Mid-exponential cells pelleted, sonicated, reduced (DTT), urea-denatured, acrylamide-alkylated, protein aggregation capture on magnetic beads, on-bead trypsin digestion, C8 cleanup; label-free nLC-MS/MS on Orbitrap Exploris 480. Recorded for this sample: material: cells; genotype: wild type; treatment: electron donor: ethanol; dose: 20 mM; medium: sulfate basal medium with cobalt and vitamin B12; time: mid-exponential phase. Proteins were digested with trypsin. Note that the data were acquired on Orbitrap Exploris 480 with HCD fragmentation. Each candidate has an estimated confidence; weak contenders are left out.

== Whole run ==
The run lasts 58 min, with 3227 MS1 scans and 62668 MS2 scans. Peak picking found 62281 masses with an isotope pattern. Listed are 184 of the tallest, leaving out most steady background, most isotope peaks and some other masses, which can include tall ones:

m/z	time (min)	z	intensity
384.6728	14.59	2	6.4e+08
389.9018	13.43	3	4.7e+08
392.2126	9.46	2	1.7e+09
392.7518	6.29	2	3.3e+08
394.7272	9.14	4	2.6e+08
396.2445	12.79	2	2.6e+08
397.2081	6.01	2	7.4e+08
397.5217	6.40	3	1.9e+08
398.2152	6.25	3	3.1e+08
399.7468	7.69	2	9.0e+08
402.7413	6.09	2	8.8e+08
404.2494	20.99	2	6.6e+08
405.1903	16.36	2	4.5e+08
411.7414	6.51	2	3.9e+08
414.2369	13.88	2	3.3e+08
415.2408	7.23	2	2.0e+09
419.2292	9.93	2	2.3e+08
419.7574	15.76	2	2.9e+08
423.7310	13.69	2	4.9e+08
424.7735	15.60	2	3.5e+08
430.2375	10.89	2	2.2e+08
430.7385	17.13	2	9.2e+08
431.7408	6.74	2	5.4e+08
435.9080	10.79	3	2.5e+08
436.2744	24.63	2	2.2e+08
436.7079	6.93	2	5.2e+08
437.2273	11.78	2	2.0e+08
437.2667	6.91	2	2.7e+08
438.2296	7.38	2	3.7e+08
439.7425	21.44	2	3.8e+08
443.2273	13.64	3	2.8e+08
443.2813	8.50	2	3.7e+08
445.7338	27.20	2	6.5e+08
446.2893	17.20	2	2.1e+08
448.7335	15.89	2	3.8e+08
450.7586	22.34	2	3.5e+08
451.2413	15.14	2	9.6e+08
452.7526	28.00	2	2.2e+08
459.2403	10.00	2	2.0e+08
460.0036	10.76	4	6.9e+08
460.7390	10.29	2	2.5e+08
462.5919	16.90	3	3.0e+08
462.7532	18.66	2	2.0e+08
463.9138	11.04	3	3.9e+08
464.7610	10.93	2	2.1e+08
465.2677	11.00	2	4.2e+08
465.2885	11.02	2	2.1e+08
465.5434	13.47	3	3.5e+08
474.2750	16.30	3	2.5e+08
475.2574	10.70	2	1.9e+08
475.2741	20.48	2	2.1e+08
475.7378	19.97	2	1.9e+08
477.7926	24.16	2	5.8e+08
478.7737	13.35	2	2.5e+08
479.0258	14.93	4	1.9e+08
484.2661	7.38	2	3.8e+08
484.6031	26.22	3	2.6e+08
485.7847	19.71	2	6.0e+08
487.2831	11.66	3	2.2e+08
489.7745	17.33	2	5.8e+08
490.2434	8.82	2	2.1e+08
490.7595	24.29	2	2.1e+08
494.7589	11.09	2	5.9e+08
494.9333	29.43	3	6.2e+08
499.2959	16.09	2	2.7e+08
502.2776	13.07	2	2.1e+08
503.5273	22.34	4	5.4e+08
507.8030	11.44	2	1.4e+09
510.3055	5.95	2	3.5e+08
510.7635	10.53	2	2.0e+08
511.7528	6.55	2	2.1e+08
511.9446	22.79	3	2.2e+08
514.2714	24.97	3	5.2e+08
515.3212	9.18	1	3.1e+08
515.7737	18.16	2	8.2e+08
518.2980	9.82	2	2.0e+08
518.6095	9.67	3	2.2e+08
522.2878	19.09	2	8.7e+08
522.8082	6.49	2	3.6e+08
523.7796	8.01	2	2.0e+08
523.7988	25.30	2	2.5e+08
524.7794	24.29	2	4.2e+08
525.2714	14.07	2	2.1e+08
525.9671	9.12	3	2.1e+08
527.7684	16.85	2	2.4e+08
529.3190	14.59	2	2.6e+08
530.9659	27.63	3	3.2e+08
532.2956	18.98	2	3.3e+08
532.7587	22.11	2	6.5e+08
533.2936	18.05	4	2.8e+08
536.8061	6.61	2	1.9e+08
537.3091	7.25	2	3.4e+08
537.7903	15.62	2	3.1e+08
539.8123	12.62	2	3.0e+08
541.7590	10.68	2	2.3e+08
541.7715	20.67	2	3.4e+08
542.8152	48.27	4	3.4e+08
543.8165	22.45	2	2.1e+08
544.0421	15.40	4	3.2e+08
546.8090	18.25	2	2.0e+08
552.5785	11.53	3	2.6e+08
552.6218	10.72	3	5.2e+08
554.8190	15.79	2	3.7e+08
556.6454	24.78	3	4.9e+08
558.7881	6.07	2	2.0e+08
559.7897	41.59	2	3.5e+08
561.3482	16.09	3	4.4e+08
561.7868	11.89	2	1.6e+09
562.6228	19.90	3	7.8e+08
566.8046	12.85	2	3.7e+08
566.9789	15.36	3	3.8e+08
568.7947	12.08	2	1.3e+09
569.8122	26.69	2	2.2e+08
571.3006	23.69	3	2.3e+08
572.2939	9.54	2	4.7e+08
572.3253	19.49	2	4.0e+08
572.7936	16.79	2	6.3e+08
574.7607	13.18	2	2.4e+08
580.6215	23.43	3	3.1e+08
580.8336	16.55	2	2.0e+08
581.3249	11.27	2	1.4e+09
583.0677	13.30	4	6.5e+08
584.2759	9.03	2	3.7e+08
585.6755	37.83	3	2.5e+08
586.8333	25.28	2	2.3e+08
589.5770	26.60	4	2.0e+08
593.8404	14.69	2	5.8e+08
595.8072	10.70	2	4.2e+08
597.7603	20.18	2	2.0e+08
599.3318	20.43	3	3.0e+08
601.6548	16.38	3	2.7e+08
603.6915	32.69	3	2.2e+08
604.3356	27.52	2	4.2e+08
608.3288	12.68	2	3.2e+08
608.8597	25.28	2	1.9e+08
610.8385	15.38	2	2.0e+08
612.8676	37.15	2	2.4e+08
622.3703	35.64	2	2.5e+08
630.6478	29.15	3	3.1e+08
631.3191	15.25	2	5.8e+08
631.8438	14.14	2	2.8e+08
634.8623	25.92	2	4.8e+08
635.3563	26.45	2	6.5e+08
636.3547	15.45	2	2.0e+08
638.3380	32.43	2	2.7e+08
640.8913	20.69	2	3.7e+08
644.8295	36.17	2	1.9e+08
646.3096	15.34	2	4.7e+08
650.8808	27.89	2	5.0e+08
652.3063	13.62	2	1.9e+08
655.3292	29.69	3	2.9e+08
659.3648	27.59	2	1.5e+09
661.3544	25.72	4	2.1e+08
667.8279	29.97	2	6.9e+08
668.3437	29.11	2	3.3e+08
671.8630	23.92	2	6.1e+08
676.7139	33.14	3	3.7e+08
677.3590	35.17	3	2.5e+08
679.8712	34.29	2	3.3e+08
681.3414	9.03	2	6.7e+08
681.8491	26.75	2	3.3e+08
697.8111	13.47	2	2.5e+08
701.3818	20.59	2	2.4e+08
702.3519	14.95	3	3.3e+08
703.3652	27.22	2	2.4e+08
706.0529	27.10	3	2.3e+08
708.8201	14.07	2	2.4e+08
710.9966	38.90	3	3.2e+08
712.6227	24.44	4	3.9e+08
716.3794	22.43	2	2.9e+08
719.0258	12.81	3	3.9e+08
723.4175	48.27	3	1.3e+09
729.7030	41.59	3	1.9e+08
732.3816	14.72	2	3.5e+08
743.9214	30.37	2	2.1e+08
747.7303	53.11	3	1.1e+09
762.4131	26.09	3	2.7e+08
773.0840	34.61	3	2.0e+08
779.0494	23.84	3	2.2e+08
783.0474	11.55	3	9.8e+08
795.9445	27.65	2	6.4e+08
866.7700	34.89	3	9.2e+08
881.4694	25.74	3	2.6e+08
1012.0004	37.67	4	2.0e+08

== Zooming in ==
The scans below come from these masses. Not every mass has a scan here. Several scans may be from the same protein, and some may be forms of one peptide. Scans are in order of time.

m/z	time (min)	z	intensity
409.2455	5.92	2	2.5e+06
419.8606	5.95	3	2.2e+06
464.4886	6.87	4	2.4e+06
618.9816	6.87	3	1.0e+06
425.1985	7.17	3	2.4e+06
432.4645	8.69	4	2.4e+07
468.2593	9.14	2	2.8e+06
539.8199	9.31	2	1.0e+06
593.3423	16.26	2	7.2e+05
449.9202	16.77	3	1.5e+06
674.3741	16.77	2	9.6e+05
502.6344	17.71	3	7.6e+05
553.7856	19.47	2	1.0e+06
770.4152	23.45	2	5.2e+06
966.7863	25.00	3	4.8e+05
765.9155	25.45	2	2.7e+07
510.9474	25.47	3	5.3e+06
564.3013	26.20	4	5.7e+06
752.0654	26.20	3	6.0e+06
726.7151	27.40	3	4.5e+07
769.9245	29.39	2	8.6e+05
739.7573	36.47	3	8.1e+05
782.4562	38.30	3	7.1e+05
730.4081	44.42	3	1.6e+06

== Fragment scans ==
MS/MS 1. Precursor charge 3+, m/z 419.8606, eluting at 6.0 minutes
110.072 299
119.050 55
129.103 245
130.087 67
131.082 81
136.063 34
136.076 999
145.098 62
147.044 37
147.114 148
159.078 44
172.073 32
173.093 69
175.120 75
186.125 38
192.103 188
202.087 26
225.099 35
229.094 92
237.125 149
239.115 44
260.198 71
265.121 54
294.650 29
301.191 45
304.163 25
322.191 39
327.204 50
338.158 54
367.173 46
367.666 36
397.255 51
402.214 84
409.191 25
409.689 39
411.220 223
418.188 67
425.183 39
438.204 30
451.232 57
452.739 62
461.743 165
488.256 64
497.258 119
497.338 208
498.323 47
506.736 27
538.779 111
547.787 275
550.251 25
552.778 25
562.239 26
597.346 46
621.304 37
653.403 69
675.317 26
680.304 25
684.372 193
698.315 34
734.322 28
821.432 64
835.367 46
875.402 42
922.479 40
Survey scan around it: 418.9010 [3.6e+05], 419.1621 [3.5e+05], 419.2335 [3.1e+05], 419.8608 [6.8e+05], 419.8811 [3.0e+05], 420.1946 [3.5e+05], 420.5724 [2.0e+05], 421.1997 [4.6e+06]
Putative peptide: SASHGETHEFR - highly likely
Annotated peaks:
mz,ion
110.072,immonium H
131.082,a(2)+
159.078,b(2)+
175.120,y(1)+
294.650,y(4)++
322.191,y(2)+
338.158,y(8)+++
367.173,y(9)+++
409.689,y(6)++
438.204,y(7)++
451.232,y(3)+
506.736,y(8)++
550.251,y(9)++
875.402,y(7)+

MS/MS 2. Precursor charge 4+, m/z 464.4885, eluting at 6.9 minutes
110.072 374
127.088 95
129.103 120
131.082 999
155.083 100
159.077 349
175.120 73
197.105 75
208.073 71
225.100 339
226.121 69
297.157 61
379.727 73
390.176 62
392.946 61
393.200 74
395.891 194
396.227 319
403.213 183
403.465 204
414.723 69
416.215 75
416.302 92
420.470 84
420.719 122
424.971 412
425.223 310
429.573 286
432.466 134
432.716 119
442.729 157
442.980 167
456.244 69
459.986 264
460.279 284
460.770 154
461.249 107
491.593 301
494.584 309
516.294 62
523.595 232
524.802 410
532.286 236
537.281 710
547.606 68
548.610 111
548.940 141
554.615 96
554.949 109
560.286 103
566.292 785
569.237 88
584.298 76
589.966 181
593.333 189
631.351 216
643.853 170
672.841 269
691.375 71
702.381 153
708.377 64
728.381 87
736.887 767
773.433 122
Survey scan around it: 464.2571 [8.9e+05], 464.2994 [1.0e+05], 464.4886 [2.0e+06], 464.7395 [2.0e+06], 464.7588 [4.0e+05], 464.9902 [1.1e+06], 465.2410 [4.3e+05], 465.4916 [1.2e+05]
Against scan 1, the neutral mass is about 597.36 Da heavier. Shared peaks include scan 1's b(2)+. Moved by the same mass, divided by the ion's charge: that scan's y(4)++ to 593.333 (y(9)++ here), y(6)++ to 708.377 (y(11)++ here), y(7)++ to 736.887 (y(12)++ here), y(8)+++ to 537.281 (y(13)+++ here), y(9)+++ to 566.292 (y(14)+++ here).
Putative peptide: SASHGETHEFRAEIRK - almost certain
Annotated peaks:
mz,ion
110.072,immonium H
129.103,y(1)-H2O+
131.082,a(2)+
159.077,b(2)+
197.105,int(SH-CO)
225.100,int(SH)
395.891,y(9)+++
403.213,y(13)++++
403.465,y(13)++++ isotope
416.302,y(3)+
424.971,y(14)++++
425.223,y(14)++++ isotope
429.573,y(10)+++
442.729,y(15)++++
442.980,y(15)++++ isotope
459.986,precursor-H2O++++
460.279,y(7)++
491.593,y(12)+++
516.294,y(8)-NH3++
524.802,y(8)++
537.281,y(13)+++
566.292,y(14)+++
569.237,b(6)+
589.966,y(15)+++
593.333,y(9)++
643.853,y(10)++
708.377,y(11)++
728.381,y(12)-NH3++
736.887,y(12)++

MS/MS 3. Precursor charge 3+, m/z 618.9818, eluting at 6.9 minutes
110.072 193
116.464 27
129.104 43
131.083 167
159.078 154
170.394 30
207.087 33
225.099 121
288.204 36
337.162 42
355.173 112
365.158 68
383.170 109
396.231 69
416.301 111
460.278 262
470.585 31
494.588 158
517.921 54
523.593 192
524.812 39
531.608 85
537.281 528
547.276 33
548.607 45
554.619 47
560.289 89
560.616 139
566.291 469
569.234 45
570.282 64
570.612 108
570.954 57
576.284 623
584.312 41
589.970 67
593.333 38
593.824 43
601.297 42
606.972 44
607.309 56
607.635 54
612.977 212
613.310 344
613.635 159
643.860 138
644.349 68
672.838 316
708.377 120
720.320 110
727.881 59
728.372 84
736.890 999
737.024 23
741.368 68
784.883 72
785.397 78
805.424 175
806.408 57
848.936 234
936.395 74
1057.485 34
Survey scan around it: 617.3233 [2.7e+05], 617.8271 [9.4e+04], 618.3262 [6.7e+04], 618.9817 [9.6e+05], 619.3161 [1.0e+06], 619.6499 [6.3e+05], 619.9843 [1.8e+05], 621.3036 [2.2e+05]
Same neutral mass as scan 2, at another charge and at about the same time. The peaks in common include that scan's y(7)++, y(9)++, y(10)++, y(11)++, y(12)++, y(13)+++, y(14)+++ and y(15)+++.
Putative peptide: SASHGETHEFRAEIRK - almost certain
Annotated peaks:
mz,ion
110.072,immonium H
129.104,y(1)-H2O+
131.083,a(2)+
159.078,b(2)+
225.099,int(SH)
355.173,a(4)+
365.158,b(4)-H2O+
383.170,b(4)+
416.301,y(3)+
460.278,y(7)++
537.281,y(13)+++
566.291,y(14)+++
569.234,b(6)+
570.282,int(HEFR)
589.970,y(15)+++
593.333,y(9)++
612.977,precursor-H2O+++
613.310,precursor-NH3+++
643.860,y(10)++
708.377,y(11)++
720.320,b(13)++
727.881,y(12)-H2O++
728.372,y(12)-NH3++
736.890,y(12)++
805.424,y(13)++
848.936,y(14)++
936.395,b(9)+

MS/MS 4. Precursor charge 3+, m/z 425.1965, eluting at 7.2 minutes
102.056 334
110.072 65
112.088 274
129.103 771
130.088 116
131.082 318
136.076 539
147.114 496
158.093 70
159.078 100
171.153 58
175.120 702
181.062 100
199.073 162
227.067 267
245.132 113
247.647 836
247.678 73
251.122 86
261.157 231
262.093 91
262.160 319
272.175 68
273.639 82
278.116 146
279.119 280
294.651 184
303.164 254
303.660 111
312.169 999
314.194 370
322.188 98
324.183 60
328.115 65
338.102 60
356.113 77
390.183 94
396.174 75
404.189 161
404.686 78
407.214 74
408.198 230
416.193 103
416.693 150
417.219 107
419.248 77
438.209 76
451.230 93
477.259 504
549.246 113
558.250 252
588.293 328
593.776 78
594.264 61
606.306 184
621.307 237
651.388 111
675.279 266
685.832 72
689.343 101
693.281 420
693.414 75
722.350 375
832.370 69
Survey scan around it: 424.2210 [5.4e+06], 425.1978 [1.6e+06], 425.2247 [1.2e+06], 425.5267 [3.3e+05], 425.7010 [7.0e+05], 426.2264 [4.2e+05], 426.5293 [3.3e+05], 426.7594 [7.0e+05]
Putative peptide: SASH[Oxidation]GETHEFR - about even
Annotated peaks:
mz,ion
102.056,immonium E
110.072,immonium H
112.088,immonium R-NH3
131.082,a(2)+
158.093,y(1)-NH3+
159.078,b(2)+
175.120,y(1)+
294.651,y(4)++
322.188,y(2)+
438.209,y(7)++
451.230,y(3)+
549.246,y(9)-H2O++
558.250,y(9)++
588.293,y(4)+
593.776,y(10)++
689.343,y(5)+

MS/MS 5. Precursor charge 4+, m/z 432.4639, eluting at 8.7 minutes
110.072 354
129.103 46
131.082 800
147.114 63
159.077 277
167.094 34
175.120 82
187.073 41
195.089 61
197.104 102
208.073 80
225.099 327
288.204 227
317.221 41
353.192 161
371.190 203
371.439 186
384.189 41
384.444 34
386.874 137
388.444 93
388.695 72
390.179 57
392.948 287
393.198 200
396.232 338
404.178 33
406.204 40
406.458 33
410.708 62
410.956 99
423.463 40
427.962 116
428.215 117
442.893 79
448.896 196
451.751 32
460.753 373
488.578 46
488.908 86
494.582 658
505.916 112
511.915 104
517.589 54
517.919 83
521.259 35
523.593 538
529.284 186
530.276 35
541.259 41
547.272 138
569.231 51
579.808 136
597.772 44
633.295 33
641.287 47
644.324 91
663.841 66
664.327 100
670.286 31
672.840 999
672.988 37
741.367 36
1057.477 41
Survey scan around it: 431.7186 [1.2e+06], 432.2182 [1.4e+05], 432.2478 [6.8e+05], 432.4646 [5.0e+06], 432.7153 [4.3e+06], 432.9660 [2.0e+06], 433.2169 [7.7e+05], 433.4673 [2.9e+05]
Compared with scan 3, this peptide measures about 128.10 Da lighter. Recurring here: scan 3's b(2)+ and b(6)+. Shifted by that mass, divided by the ion's charge: scan 3's y(3)+ to 288.204 (y(2)+ here), y(7)++ to 396.232 (y(6)++ here), y(9)++ to 529.284 (y(8)++ here), y(10)++ to 579.808 (y(9)++ here), y(11)++ to 644.324 (y(10)++ here).
Putative peptide: SASHGETHEFRAEIR - almost certain
Annotated peaks:
mz,ion
110.072,immonium H
131.082,a(2)+
159.077,b(2)+
167.094,int(HG-CO)
175.120,y(1)+
187.073,int(GE)
195.089,int(HG)
197.104,int(SH-CO)
225.099,int(SH)
288.204,y(2)+
353.192,y(8)+++
371.190,y(12)++++
371.439,y(12)++++ isotope
386.874,y(9)+++
392.948,y(13)++++
393.198,y(13)++++ isotope
396.232,y(6)++
404.178,b(8)++
410.708,y(14)++++
410.956,y(14)++++ isotope
427.962,precursor-H2O++++
428.215,precursor-H2O++++ isotope
448.896,y(11)+++
451.751,y(7)-H2O++
460.753,y(7)++
494.582,y(12)+++
523.593,y(13)+++
529.284,y(8)++
547.272,y(14)+++
569.231,b(6)+
579.808,y(9)++
644.324,y(10)++
663.841,y(11)-H2O++
664.327,y(11)-NH3++
670.286,b(7)+
672.840,y(11)++
741.367,y(12)++

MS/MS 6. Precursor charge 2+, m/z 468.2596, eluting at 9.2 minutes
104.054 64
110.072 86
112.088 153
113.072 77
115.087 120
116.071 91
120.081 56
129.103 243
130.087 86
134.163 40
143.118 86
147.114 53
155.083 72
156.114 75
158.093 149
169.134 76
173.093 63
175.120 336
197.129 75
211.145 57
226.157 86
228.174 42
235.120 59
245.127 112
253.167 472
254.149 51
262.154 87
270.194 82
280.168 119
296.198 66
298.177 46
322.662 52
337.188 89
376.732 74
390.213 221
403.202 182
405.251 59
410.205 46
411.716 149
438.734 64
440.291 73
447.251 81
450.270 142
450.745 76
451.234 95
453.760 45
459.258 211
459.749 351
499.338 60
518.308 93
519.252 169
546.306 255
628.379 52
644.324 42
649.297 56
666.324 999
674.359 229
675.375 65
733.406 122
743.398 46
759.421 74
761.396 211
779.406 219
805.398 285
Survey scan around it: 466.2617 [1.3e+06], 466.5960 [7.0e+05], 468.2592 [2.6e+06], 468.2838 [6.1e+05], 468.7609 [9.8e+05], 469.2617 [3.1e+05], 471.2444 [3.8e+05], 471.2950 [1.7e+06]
Putative peptide: LRFEQSR - almost certain
Annotated peaks:
mz,ion
112.088,immonium R-NH3
120.081,immonium F
158.093,y(1)-NH3+
175.120,y(1)+
245.127,y(2)-NH3+
253.167,b(2)-NH3+
262.154,y(2)+
270.194,b(2)+
390.213,y(3)+
403.202,y(6)-NH3++
411.716,y(6)++
459.258,precursor-H2O++
459.749,precursor-NH3++
518.308,a(4)+
519.252,y(4)+
546.306,b(4)+
649.297,y(5)-NH3+
666.324,y(5)+
674.359,b(5)+
733.406,a(6)+
761.396,b(6)+
805.398,y(6)-NH3+

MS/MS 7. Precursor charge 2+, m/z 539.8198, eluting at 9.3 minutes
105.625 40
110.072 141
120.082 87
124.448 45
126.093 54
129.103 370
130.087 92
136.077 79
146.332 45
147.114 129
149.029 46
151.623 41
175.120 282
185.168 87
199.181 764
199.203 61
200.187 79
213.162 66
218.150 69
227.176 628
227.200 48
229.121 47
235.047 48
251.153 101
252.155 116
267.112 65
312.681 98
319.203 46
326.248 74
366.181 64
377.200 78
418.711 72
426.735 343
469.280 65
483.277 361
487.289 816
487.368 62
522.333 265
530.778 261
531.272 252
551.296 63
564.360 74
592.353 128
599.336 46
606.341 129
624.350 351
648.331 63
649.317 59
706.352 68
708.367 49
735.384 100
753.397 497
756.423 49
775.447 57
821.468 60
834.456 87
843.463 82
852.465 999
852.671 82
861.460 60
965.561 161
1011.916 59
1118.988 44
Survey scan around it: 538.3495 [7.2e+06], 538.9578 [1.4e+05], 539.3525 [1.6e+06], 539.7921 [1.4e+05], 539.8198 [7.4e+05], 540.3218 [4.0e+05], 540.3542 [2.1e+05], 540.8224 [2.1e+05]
Putative peptide: LLVEHPATAK - almost certain
Annotated peaks:
mz,ion
110.072,immonium H
129.103,y(1)-H2O+
130.087,y(1)-NH3+
147.114,y(1)+
185.168,int(LV-CO)
199.181,a(2)+
200.187,a(2)+ isotope
213.162,int(LV)
218.150,y(2)+
227.176,b(2)+
229.121,int(VE)
267.112,int(EH)
312.681,y(6)++
319.203,y(3)+
326.248,b(3)+
366.181,int(VEH)
377.200,y(7)++
426.735,y(8)++
469.280,y(5)-H2O+
483.277,y(9)++
487.289,y(5)+
592.353,b(5)+
606.341,y(6)-H2O+
624.350,y(6)+
735.384,y(7)-H2O+
753.397,y(7)+
834.456,y(8)-H2O+
843.463,b(8)-H2O+
852.465,y(8)+
965.561,y(9)+

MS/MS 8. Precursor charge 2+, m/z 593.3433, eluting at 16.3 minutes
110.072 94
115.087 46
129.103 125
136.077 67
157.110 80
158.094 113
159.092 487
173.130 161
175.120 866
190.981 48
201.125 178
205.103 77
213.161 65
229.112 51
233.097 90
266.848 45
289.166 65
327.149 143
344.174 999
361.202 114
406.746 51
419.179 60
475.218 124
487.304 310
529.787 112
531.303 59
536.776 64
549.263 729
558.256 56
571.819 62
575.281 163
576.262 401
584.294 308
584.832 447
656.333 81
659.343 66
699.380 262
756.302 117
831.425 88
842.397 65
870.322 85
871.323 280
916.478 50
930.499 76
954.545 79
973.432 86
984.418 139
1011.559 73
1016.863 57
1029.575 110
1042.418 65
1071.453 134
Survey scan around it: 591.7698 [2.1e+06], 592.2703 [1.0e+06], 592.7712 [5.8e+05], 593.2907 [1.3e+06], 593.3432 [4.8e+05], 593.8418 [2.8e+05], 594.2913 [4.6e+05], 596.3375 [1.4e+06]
Putative peptide: RVSLAGDLAAGR - almost certain
Annotated peaks:
mz,ion
157.110,y(1)-H2O+
158.094,y(1)-NH3+
175.120,y(1)+
487.304,y(5)+
584.832,precursor-NH3++
659.343,y(7)+
699.380,b(7)+
930.499,y(10)+
954.545,b(10)+
1011.559,b(11)+
1029.575,y(11)+

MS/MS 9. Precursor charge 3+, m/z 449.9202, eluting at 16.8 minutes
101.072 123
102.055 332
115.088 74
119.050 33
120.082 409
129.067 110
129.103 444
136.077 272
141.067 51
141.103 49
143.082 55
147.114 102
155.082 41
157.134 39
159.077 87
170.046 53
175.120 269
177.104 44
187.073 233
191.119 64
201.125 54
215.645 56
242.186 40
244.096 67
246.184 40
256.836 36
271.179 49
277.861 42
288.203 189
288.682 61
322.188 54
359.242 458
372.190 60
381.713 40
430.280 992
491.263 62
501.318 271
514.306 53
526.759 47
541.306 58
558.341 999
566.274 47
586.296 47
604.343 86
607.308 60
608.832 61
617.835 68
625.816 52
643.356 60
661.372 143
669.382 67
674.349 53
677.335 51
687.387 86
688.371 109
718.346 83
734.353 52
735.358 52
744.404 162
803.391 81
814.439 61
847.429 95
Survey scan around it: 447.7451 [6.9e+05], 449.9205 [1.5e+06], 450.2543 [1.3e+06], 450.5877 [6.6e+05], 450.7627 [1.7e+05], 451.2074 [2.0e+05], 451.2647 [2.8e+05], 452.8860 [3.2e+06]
Putative peptide: IKGTGFGEGAAALR - almost certain
Annotated peaks:
mz,ion
101.072,int(GA-CO)
102.055,immonium E
115.088,int(AA-CO)
120.082,immonium F
129.067,int(GA)
141.067,int(GT-H2O)
141.103,b(3)-H2O++
143.082,int(AA)
159.077,int(GT)
175.120,y(1)+
187.073,int(GE)
215.645,y(4)++
242.186,b(2)+
244.096,int(GEG)
271.179,y(2)-NH3+
288.203,y(2)+
322.188,b(7)-H2O++
359.242,y(3)+
430.280,y(4)+
501.318,y(5)+
541.306,y(6)-NH3+
558.341,y(6)+
604.343,b(6)+
608.832,y(13)-H2O++
617.835,y(13)++
643.356,b(7)-H2O+
661.372,b(7)+
669.382,y(7)-H2O+
687.387,y(7)+
744.404,y(8)+
847.429,b(9)+

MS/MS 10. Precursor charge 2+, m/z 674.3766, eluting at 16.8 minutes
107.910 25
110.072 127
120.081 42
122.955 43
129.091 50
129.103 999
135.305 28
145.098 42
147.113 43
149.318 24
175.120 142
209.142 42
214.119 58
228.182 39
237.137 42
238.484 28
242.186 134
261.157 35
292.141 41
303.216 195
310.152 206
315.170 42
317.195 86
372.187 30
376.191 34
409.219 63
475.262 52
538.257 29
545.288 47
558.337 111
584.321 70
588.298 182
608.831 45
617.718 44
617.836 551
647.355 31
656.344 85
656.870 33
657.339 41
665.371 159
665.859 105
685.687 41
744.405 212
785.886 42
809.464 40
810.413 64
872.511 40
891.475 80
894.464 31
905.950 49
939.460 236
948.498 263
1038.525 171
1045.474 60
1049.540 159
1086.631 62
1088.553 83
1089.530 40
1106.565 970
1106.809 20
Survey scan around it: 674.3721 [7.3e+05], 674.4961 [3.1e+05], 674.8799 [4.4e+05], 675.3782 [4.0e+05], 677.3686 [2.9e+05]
The same neutral mass as scan 9, in a different charge state and at about the same time. Recurring here: scan 9's b(2)+, y(1)+, y(6)+, y(8)+ and y(13)++.
Putative peptide: IKGTGFGEGAAALR - almost certain
Annotated peaks:
mz,ion
120.081,immonium F
175.120,y(1)+
214.119,int(AAA)
242.186,b(2)+
558.337,y(6)+
608.831,y(13)-H2O++
617.836,y(13)++
665.371,precursor-H2O++
665.859,precursor-NH3++
744.405,y(8)+
891.475,y(9)+
948.498,y(10)+
1049.540,y(11)+
1088.553,y(12)-H2O+
1089.530,y(12)-NH3+
1106.565,y(12)+

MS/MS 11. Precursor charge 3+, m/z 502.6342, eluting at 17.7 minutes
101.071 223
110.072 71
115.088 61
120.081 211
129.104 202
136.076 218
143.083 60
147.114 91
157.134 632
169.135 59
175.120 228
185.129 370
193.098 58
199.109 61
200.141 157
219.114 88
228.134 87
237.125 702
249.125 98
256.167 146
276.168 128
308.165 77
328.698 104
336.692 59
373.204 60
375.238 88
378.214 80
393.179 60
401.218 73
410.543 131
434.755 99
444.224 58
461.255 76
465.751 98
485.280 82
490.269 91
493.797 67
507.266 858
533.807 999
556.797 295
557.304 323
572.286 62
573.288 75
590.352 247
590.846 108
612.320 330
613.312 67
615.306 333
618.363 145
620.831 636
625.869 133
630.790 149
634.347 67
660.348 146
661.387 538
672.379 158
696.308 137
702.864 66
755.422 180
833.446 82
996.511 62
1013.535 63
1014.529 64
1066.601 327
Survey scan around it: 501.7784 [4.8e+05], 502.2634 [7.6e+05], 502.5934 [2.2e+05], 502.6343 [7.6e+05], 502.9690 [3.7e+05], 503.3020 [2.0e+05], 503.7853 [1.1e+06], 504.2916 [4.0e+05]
Putative peptide: ALAALPTLHKDTVR - almost certain
Annotated peaks:
mz,ion
110.072,immonium H
115.088,int(AA-CO)
143.083,int(AA)
157.134,a(2)+
175.120,y(1)+
185.129,b(2)+
199.109,int(PT)
237.125,y(4)-NH3++
256.167,b(3)+
375.238,y(3)+
378.214,y(6)++
434.755,y(7)++
485.280,y(8)++
490.269,y(4)+
533.807,y(9)++
590.352,y(10)++
618.363,y(5)+
625.869,y(11)++
661.387,y(12)++
755.422,y(6)+
1066.601,y(9)+

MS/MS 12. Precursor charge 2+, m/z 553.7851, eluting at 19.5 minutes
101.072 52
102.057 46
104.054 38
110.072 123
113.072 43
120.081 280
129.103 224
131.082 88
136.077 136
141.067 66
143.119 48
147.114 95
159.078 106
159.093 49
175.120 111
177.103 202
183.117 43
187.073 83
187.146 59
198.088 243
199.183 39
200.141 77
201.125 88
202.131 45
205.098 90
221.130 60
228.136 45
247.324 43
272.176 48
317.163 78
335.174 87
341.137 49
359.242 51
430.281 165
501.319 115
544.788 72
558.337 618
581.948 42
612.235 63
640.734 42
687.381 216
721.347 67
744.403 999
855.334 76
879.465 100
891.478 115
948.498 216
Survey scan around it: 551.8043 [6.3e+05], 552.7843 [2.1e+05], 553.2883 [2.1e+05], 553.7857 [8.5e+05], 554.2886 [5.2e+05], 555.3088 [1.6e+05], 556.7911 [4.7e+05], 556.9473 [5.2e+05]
Relative to scan 10, this peptide measures about 241.18 Da lighter. Shared peaks include that scan's y(1)+, y(6)+, y(8)+, y(9)+ and y(10)+.
Putative peptide: GTGFGEGAAALR - almost certain
Annotated peaks:
mz,ion
102.057,immonium E
120.081,immonium F
131.082,a(2)+
141.067,b(2)-H2O+
159.078,b(2)+
175.120,y(1)+
177.103,int(GF-CO)
187.073,int(GE)
198.088,b(3)-H2O+
205.098,int(GF)
359.242,y(3)+
430.281,y(4)+
501.319,y(5)+
544.788,precursor-H2O++
558.337,y(6)+
687.381,y(7)+
744.403,y(8)+
891.478,y(9)+
948.498,y(10)+

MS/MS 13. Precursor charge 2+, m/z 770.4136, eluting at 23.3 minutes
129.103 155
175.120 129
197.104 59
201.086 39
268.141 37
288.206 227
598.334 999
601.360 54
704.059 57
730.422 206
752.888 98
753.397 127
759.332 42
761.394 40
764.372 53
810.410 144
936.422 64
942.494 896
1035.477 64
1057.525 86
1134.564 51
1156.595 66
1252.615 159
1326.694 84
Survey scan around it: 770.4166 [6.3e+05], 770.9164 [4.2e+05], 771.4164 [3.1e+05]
Putative peptide: GRAVVDPDEALEIR - almost certain
Annotated peaks:
mz,ion
175.120,y(1)+
197.104,b(2)-NH3+
201.086,int(EA)
268.141,b(3)-NH3+
288.206,y(2)+
598.334,b(6)+
601.360,y(5)+
730.422,y(6)+
761.394,precursor-H2O++
810.410,b(8)+
942.494,y(8)+
1057.525,y(9)+
1156.595,y(10)+
1252.615,b(12)+
1326.694,y(12)+

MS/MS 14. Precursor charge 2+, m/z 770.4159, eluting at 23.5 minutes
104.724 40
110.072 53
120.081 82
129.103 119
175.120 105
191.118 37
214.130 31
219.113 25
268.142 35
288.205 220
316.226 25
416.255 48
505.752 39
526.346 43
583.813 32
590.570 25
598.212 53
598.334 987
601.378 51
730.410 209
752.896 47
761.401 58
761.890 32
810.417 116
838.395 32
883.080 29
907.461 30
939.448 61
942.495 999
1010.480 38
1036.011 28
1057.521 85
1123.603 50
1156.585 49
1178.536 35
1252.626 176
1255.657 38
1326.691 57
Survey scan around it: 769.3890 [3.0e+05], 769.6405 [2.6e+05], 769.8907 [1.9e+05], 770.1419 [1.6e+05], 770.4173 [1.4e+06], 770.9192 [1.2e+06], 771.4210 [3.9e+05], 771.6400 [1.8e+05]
The same precursor as scan 13 and at about the same time. The peaks in common include scan 13's b(12)+, y(1)+, y(2)+, y(6)+, y(8)+, y(9)+, y(10)+ and y(12)+.
Putative peptide: GRAVVDPDEALEIR - almost certain
Annotated peaks:
mz,ion
175.120,y(1)+
214.130,b(2)+
268.142,b(3)-NH3+
288.205,y(2)+
505.752,b(10)++
598.334,b(6)+
601.378,y(5)+
730.410,y(6)+
761.401,precursor-H2O++
761.890,precursor-NH3++
810.417,b(8)+
939.448,b(9)+
942.495,y(8)+
1010.480,b(10)+
1057.521,y(9)+
1156.585,y(10)+
1252.626,b(12)+
1255.657,y(11)+
1326.691,y(12)+

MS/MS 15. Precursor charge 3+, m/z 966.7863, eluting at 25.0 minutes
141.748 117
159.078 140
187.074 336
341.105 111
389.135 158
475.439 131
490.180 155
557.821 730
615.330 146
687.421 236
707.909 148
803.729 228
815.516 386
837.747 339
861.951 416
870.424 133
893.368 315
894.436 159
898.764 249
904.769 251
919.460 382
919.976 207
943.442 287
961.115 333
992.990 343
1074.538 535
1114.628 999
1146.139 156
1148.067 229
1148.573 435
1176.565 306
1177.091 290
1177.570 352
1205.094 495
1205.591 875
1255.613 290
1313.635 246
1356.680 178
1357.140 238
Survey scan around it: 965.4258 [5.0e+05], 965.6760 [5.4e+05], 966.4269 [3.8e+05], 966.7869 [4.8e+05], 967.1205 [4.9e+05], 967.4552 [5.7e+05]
Putative peptide: ADSDTGGFYFDAERHDPSDKTLLGQR - almost certain
Annotated peaks:
mz,ion
159.078,a(2)+
187.074,b(2)+
389.135,b(4)+
490.180,b(5)+
557.821,y(10)++
615.330,y(11)++
687.421,y(6)+
815.516,y(7)+
861.951,y(15)++
904.769,y(24)+++
919.460,y(16)++
961.115,precursor-NH3+++
992.990,y(17)++
1074.538,y(18)++
1114.628,y(10)+
1148.067,y(19)++
1148.573,y(19)++ isotope
1176.565,y(20)++
1205.094,y(21)++
1205.591,y(21)++ isotope
1255.613,y(22)++

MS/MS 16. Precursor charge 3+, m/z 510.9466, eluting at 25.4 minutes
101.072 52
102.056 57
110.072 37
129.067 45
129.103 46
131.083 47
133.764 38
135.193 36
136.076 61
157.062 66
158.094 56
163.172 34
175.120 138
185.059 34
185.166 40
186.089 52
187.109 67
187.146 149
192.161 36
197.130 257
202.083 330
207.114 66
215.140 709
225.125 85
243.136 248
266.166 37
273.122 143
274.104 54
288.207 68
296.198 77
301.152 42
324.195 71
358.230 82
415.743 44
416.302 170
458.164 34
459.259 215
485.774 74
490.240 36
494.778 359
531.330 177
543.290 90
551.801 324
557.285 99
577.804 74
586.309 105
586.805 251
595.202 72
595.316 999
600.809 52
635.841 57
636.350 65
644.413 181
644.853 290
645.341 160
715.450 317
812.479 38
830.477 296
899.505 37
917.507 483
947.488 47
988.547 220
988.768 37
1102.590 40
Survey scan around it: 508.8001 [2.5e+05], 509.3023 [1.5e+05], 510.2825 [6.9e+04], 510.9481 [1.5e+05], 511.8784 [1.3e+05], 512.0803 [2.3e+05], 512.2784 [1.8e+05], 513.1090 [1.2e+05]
Putative peptide: ELVSNASDALDKLR - almost certain
Annotated peaks:
mz,ion
102.056,a(1)+
158.094,y(1)-NH3+
175.120,y(1)+
186.089,int(NA)
187.109,int(VS)
202.083,int(SN)
215.140,a(2)+
225.125,b(2)-H2O+
243.136,b(2)+
266.166,y(4)++
273.122,int(SNA)
274.104,int(ASD)
288.207,y(2)+
301.152,int(VSN)
324.195,b(3)-H2O+
358.230,y(6)++
415.743,y(7)++
416.302,y(3)+
459.259,y(8)++
485.774,y(9)-H2O++
494.778,y(9)++
531.330,y(4)+
543.290,y(10)-NH3++
551.801,y(10)++
586.309,y(11)-H2O++
586.805,y(11)-NH3++
595.316,y(11)++
635.841,y(12)-H2O++
644.413,y(5)+
644.853,y(12)++
715.450,y(6)+
830.477,y(7)+
899.505,y(8)-H2O+
917.507,y(8)+
988.547,y(9)+
1102.590,y(10)+

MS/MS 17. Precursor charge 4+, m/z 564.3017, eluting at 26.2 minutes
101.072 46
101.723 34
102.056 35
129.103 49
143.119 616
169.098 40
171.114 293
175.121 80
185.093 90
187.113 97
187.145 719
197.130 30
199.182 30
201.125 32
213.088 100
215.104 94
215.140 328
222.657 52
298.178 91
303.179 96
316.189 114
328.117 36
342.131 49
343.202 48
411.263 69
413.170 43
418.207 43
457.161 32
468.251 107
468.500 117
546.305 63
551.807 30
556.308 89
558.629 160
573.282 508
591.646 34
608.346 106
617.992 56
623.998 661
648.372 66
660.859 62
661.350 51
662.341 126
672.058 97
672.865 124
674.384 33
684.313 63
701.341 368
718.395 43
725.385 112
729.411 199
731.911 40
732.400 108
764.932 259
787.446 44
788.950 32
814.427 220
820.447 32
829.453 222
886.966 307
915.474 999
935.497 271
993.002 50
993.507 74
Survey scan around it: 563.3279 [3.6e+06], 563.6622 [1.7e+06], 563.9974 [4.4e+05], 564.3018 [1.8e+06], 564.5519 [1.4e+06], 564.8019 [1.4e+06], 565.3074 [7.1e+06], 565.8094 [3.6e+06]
Putative peptide: AVVDPDEALEIRITADKDAGR - almost certain
Annotated peaks:
mz,ion
102.056,immonium E
143.119,a(2)+
171.114,b(2)+
175.121,y(1)+
303.179,y(3)+
328.117,int(DPD)
342.131,int(PDE)
413.170,int(PDEA)
418.207,y(4)+
457.161,int(DPDE)
546.305,y(5)+
551.807,y(10)++
591.646,y(16)+++
608.346,y(11)++
623.998,y(17)+++
662.341,y(18)+++
672.865,y(12)++
729.411,y(13)++
764.932,y(14)++
820.447,y(15)-H2O++
829.453,y(15)++
886.966,y(16)++
935.497,y(17)++
993.002,y(18)++
993.507,y(18)++ isotope

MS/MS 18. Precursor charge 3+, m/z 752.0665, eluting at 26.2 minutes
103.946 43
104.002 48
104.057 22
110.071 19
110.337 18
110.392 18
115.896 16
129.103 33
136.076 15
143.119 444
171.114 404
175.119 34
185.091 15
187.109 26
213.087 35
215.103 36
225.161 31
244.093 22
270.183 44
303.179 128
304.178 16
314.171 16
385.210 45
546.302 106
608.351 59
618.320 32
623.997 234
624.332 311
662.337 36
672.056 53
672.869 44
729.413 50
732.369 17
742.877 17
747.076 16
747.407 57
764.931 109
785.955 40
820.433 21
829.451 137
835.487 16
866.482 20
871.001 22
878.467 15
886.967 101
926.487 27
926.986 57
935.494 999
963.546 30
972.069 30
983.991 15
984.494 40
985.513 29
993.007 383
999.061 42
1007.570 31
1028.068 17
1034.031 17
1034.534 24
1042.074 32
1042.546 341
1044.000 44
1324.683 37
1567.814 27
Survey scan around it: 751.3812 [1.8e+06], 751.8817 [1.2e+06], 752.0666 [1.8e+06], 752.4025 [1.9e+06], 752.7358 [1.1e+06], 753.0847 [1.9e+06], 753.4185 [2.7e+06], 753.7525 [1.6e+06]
The same neutral mass as scan 17, at another charge and at about the same time. Recurring here: that scan's y(12)++, y(13)++, y(14)++, y(15)++, y(16)++, y(17)++, y(18)++ and y(18)+++.
Putative peptide: AVVDPDEALEIRITADKDAGR - almost certain
Annotated peaks:
mz,ion
143.119,a(2)+
171.114,b(2)+
175.119,y(1)+
185.091,int(DP-CO)
187.109,int(VD-CO)
213.087,int(DP)
215.103,int(VD)
244.093,int(DAG)
270.183,b(3)+
303.179,y(3)+
314.171,int(VVD)
385.210,b(4)+
546.302,y(5)+
608.351,y(11)++
662.337,y(18)+++
672.869,y(12)++
729.413,y(13)++
732.369,y(7)+
764.931,y(14)++
829.451,y(15)++
886.967,y(16)++
926.487,y(17)-H2O++
926.986,y(17)-NH3++
935.494,y(17)++
984.494,y(18)-NH3++
993.007,y(18)++
1034.031,y(19)-NH3++
1034.534,y(19)-NH3++ isotope
1042.546,y(19)++

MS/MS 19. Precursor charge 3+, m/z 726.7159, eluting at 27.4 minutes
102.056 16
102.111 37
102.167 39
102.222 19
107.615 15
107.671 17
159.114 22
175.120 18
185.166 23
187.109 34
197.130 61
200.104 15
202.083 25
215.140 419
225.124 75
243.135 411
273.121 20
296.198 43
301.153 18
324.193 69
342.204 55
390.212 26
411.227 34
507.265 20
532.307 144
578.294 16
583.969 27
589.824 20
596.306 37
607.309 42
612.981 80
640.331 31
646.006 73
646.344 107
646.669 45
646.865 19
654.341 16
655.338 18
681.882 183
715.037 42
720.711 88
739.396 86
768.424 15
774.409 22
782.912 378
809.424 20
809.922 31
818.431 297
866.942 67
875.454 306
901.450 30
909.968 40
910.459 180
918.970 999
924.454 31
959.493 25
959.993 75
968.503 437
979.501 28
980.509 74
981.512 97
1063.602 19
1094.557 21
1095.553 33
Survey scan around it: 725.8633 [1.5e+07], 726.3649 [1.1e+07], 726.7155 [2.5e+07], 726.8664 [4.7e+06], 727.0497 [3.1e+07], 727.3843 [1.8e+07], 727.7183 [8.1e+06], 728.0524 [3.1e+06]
Against scan 16, this peptide measures about 647.31 Da heavier. Shared peaks include scan 16's b(2)+ and y(1)+. Moved by the same mass, divided by the ion's charge: scan 16's y(3)+ to 1063.602 (y(8)+ here), y(4)++ to 589.824 (y(9)++ here), y(6)++ to 681.882 (y(11)++ here), y(7)++ to 739.396 (y(12)++ here), y(8)++ to 782.912 (y(13)++ here).
Putative peptide: ELVSNASDALDKLRFEQSR - almost certain
Annotated peaks:
mz,ion
102.056,a(1)+
159.114,int(VS-CO)
175.120,y(1)+
187.109,int(VS)
202.083,int(SN)
215.140,a(2)+
225.124,b(2)-H2O+
243.135,b(2)+
273.121,int(SNA)
301.153,int(VSN)
324.193,b(3)-H2O+
342.204,b(3)+
390.212,y(3)+
411.227,b(4)-H2O+
532.307,y(8)++
589.824,y(9)++
596.306,b(6)-H2O+
612.981,y(16)+++
646.006,y(17)+++
646.344,y(17)+++ isotope
681.882,y(11)++
720.711,precursor-H2O+++
739.396,y(12)++
782.912,y(13)++
809.424,y(14)-H2O++
809.922,y(14)-NH3++
818.431,y(14)++
866.942,y(15)-NH3++
875.454,y(15)++
909.968,y(16)-H2O++
910.459,y(16)-NH3++
918.970,y(16)++
959.493,y(17)-H2O++
959.993,y(17)-NH3++
968.503,y(17)++
1063.602,y(8)+

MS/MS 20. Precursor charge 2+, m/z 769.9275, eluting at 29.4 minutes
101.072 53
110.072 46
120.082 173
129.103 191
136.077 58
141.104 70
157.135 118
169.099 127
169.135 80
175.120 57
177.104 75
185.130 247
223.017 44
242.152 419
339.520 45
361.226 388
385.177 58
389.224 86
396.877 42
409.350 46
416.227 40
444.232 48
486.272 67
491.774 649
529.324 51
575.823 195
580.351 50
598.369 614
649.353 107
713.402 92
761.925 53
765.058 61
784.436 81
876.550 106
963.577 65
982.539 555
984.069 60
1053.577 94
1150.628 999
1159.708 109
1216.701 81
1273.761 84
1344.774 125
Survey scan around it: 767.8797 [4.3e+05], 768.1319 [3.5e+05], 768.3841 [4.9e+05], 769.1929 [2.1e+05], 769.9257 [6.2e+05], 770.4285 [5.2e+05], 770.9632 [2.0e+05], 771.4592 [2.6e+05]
Putative peptide: IAGFPAPTADPAALAR - almost certain
Annotated peaks:
mz,ion
120.082,immonium F
141.104,int(PA-CO)
157.135,a(2)+
169.099,int(PA)
175.120,y(1)+
185.130,b(2)+
242.152,b(3)+
361.226,a(4)+
385.177,int(PTAD)
389.224,b(4)+
486.272,b(5)+
491.774,y(10)++
575.823,y(12)++
598.369,y(6)+
649.353,y(13)++
713.402,y(7)+
784.436,y(8)+
982.539,y(10)+
1053.577,y(11)+
1150.628,y(12)+

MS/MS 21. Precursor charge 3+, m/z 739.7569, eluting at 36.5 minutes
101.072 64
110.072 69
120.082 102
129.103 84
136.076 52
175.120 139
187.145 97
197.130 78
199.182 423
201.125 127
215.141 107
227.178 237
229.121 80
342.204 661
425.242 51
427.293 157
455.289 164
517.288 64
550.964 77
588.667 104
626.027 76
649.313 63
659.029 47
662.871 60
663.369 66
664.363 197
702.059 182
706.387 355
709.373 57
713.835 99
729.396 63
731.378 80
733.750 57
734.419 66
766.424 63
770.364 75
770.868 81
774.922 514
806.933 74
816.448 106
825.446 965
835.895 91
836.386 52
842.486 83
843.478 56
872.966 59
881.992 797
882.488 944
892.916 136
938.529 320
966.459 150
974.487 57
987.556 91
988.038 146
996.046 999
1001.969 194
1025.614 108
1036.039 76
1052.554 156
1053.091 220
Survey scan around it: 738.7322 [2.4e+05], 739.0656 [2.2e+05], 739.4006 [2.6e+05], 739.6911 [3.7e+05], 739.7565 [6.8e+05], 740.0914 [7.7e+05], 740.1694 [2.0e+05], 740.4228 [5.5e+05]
Putative peptide: LLDIITHSIYTNREIFLR - highly likely
Annotated peaks:
mz,ion
110.072,immonium H
120.082,immonium F
136.076,immonium Y
175.120,y(1)+
187.145,int(IT-CO)
197.130,int(IT-H2O)
199.182,a(2)+
201.125,int(SI)
215.141,int(IT)
227.178,b(2)+
229.121,int(LD)
342.204,b(3)+
427.293,a(4)+
455.289,b(4)+
626.027,y(15)+++
662.871,y(10)++
663.369,y(10)++ isotope
664.363,y(16)+++
702.059,y(17)+++
706.387,y(11)++
733.750,precursor-H2O+++
774.922,y(12)++
816.448,y(13)-H2O++
825.446,y(13)++
881.992,y(14)++
882.488,y(14)++ isotope
938.529,y(15)++
996.046,y(16)++

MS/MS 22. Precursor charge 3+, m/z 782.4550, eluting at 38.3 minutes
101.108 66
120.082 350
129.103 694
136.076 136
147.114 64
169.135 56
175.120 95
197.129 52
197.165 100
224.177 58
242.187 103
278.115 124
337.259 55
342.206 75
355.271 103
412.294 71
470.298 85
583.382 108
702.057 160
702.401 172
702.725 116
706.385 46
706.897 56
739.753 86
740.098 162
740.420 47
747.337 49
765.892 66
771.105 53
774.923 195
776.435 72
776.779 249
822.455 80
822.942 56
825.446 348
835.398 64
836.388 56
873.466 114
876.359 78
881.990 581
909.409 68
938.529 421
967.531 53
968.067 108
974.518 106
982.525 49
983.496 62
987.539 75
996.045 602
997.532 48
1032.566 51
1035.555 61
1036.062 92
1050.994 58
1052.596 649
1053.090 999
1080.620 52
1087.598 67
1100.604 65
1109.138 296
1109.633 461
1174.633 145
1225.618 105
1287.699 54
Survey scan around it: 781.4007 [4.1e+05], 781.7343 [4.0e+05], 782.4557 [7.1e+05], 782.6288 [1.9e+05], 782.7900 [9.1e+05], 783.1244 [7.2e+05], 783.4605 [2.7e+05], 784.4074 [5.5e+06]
Against scan 21, the neutral mass is about 128.09 Da heavier. Shared peaks include scan 21's y(1)+, y(11)++, y(12)++, y(13)++, y(14)++, y(15)++, y(16)++ and y(17)+++. Moved by the same mass: that scan's b(2)+ to 355.271 (b(3)+ here), b(3)+ to 470.298 (b(4)+ here), b(4)+ to 583.382 (b(5)+ here).
Putative peptide: KLLDIITHSIYTNREIFLR - almost certain
Annotated peaks:
mz,ion
101.108,a(1)+
120.082,immonium F
136.076,immonium Y
169.135,b(3)-H2O++
175.120,y(1)+
224.177,b(2)-H2O+
242.187,b(2)+
337.259,b(3)-H2O+
342.206,int(LLD)
355.271,b(3)+
470.298,b(4)+
583.382,b(5)+
702.057,y(17)+++
706.385,y(11)++
739.753,y(18)+++
774.923,y(12)++
776.779,precursor-NH3+++
825.446,y(13)++
873.466,y(14)-NH3++
881.990,y(14)++
938.529,y(15)++
987.539,y(16)-NH3++
996.045,y(16)++
1052.596,y(17)++
1053.090,y(17)++ isotope
1100.604,y(18)-NH3++
1109.138,y(18)++
1109.633,y(18)++ isotope

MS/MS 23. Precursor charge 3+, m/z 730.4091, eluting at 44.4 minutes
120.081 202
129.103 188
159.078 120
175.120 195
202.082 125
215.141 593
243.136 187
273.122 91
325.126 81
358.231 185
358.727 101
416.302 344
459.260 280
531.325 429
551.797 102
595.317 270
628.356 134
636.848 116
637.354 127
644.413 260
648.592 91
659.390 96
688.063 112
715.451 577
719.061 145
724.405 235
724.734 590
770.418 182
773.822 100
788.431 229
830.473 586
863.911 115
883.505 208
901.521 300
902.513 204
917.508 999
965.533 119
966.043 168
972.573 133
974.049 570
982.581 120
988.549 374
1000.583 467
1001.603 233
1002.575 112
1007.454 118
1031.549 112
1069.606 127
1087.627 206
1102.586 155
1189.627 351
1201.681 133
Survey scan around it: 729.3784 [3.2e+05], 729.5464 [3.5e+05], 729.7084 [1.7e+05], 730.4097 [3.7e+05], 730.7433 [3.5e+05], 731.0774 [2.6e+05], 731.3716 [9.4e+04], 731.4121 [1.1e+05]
Against scan 16, the neutral mass is about 658.39 Da heavier. The peaks in common include scan 16's y(6)++, y(7)+, y(8)+, y(8)++, y(9)+, y(10)+, y(10)++ and y(11)++. Moved by the same mass, divided by the ion's charge: scan 16's y(12)++ to 974.049 (y(17)++ here).
Putative peptide: EIFLRELVSNASDALDKLR - almost certain
Annotated peaks:
mz,ion
120.081,immonium F
159.078,int(AS)
175.120,y(1)+
202.082,int(SN)
215.141,a(2)+
243.136,b(2)+
273.122,int(SNA)
358.231,y(6)++
416.302,y(3)+
459.260,y(8)++
531.325,y(4)+
551.797,y(10)++
595.317,y(11)++
636.848,b(11)++
637.354,b(11)++ isotope
644.413,y(5)+
659.390,b(5)+
715.451,y(6)+
724.405,precursor-H2O+++
724.734,precursor-NH3+++
770.418,b(6)-H2O+
788.431,b(6)+
830.473,y(7)+
883.505,b(7)-H2O+
901.521,b(7)+
917.508,y(8)+
965.533,y(17)-NH3++
966.043,y(17)-NH3++ isotope
974.049,y(17)++
982.581,b(8)-H2O+
988.549,y(9)+
1000.583,b(8)+
1069.606,b(9)-H2O+
1087.627,b(9)+
1102.586,y(10)+
1189.627,y(11)+
1201.681,b(10)+

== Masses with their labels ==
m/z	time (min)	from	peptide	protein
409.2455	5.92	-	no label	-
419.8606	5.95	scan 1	SASHGETHEFR	htpG
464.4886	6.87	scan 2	SASHGETHEFRAEIRK	htpG
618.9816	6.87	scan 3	SASHGETHEFRAEIRK	htpG
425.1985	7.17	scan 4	SASH[Oxidation]GETHEFR (only a guess)	htpG, if the peptide is right
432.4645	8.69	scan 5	SASHGETHEFRAEIR	htpG
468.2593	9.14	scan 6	LRFEQSR	htpG
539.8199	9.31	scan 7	LLVEHPATAK	DUF1800 domain-containing protein (A0A4P6HMS5)
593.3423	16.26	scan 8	RVSLAGDLAAGR	DUF1800 domain-containing protein (A0A4P6HMS5)
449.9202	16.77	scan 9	IKGTGFGEGAAALR	DUF1800 domain-containing protein (A0A4P6HMS5)
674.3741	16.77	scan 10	IKGTGFGEGAAALR	DUF1800 domain-containing protein (A0A4P6HMS5)
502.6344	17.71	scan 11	ALAALPTLHKDTVR	DUF1800 domain-containing protein (A0A4P6HMS5)
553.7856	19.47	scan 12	GTGFGEGAAALR	DUF1800 domain-containing protein (A0A4P6HMS5)
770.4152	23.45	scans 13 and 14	GRAVVDPDEALEIR	htpG
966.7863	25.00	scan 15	ADSDTGGFYFDAERHDPSDKTLLGQR	DUF1800 domain-containing protein (A0A4P6HMS5)
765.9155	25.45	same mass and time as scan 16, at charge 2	ELVSNASDALDKLR	htpG
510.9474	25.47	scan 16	ELVSNASDALDKLR	htpG
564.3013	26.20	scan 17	AVVDPDEALEIRITADKDAGR	htpG
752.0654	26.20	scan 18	AVVDPDEALEIRITADKDAGR	htpG
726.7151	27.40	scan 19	ELVSNASDALDKLRFEQSR	htpG
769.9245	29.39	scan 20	IAGFPAPTADPAALAR	DUF1800 domain-containing protein (A0A4P6HMS5)
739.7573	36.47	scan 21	LLDIITHSIYTNREIFLR	htpG
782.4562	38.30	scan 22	KLLDIITHSIYTNREIFLR	htpG
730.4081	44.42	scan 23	EIFLRELVSNASDALDKLR	htpG

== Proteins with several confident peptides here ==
- Scans 1, 2, 3, 5, 6, 13, 14, 16, 17, 18, 19, 21, 22 and 23: 11 peptides of Chaperone protein HtpG (htpG, A0A4P6HHB8, Solidesulfovibrio carbinolicus). These scans cover residues 2-77 of its 639 residues. Scan 4 may belong here too.
- Scans 7, 8, 9, 10, 11, 12, 15 and 20: 7 peptides of DUF1800 domain-containing protein (C3Y92_15365, A0A4P6HMS5, Solidesulfovibrio carbinolicus). These scans cover residues 90-103, 271-320 and 436-463 of its 494 residues.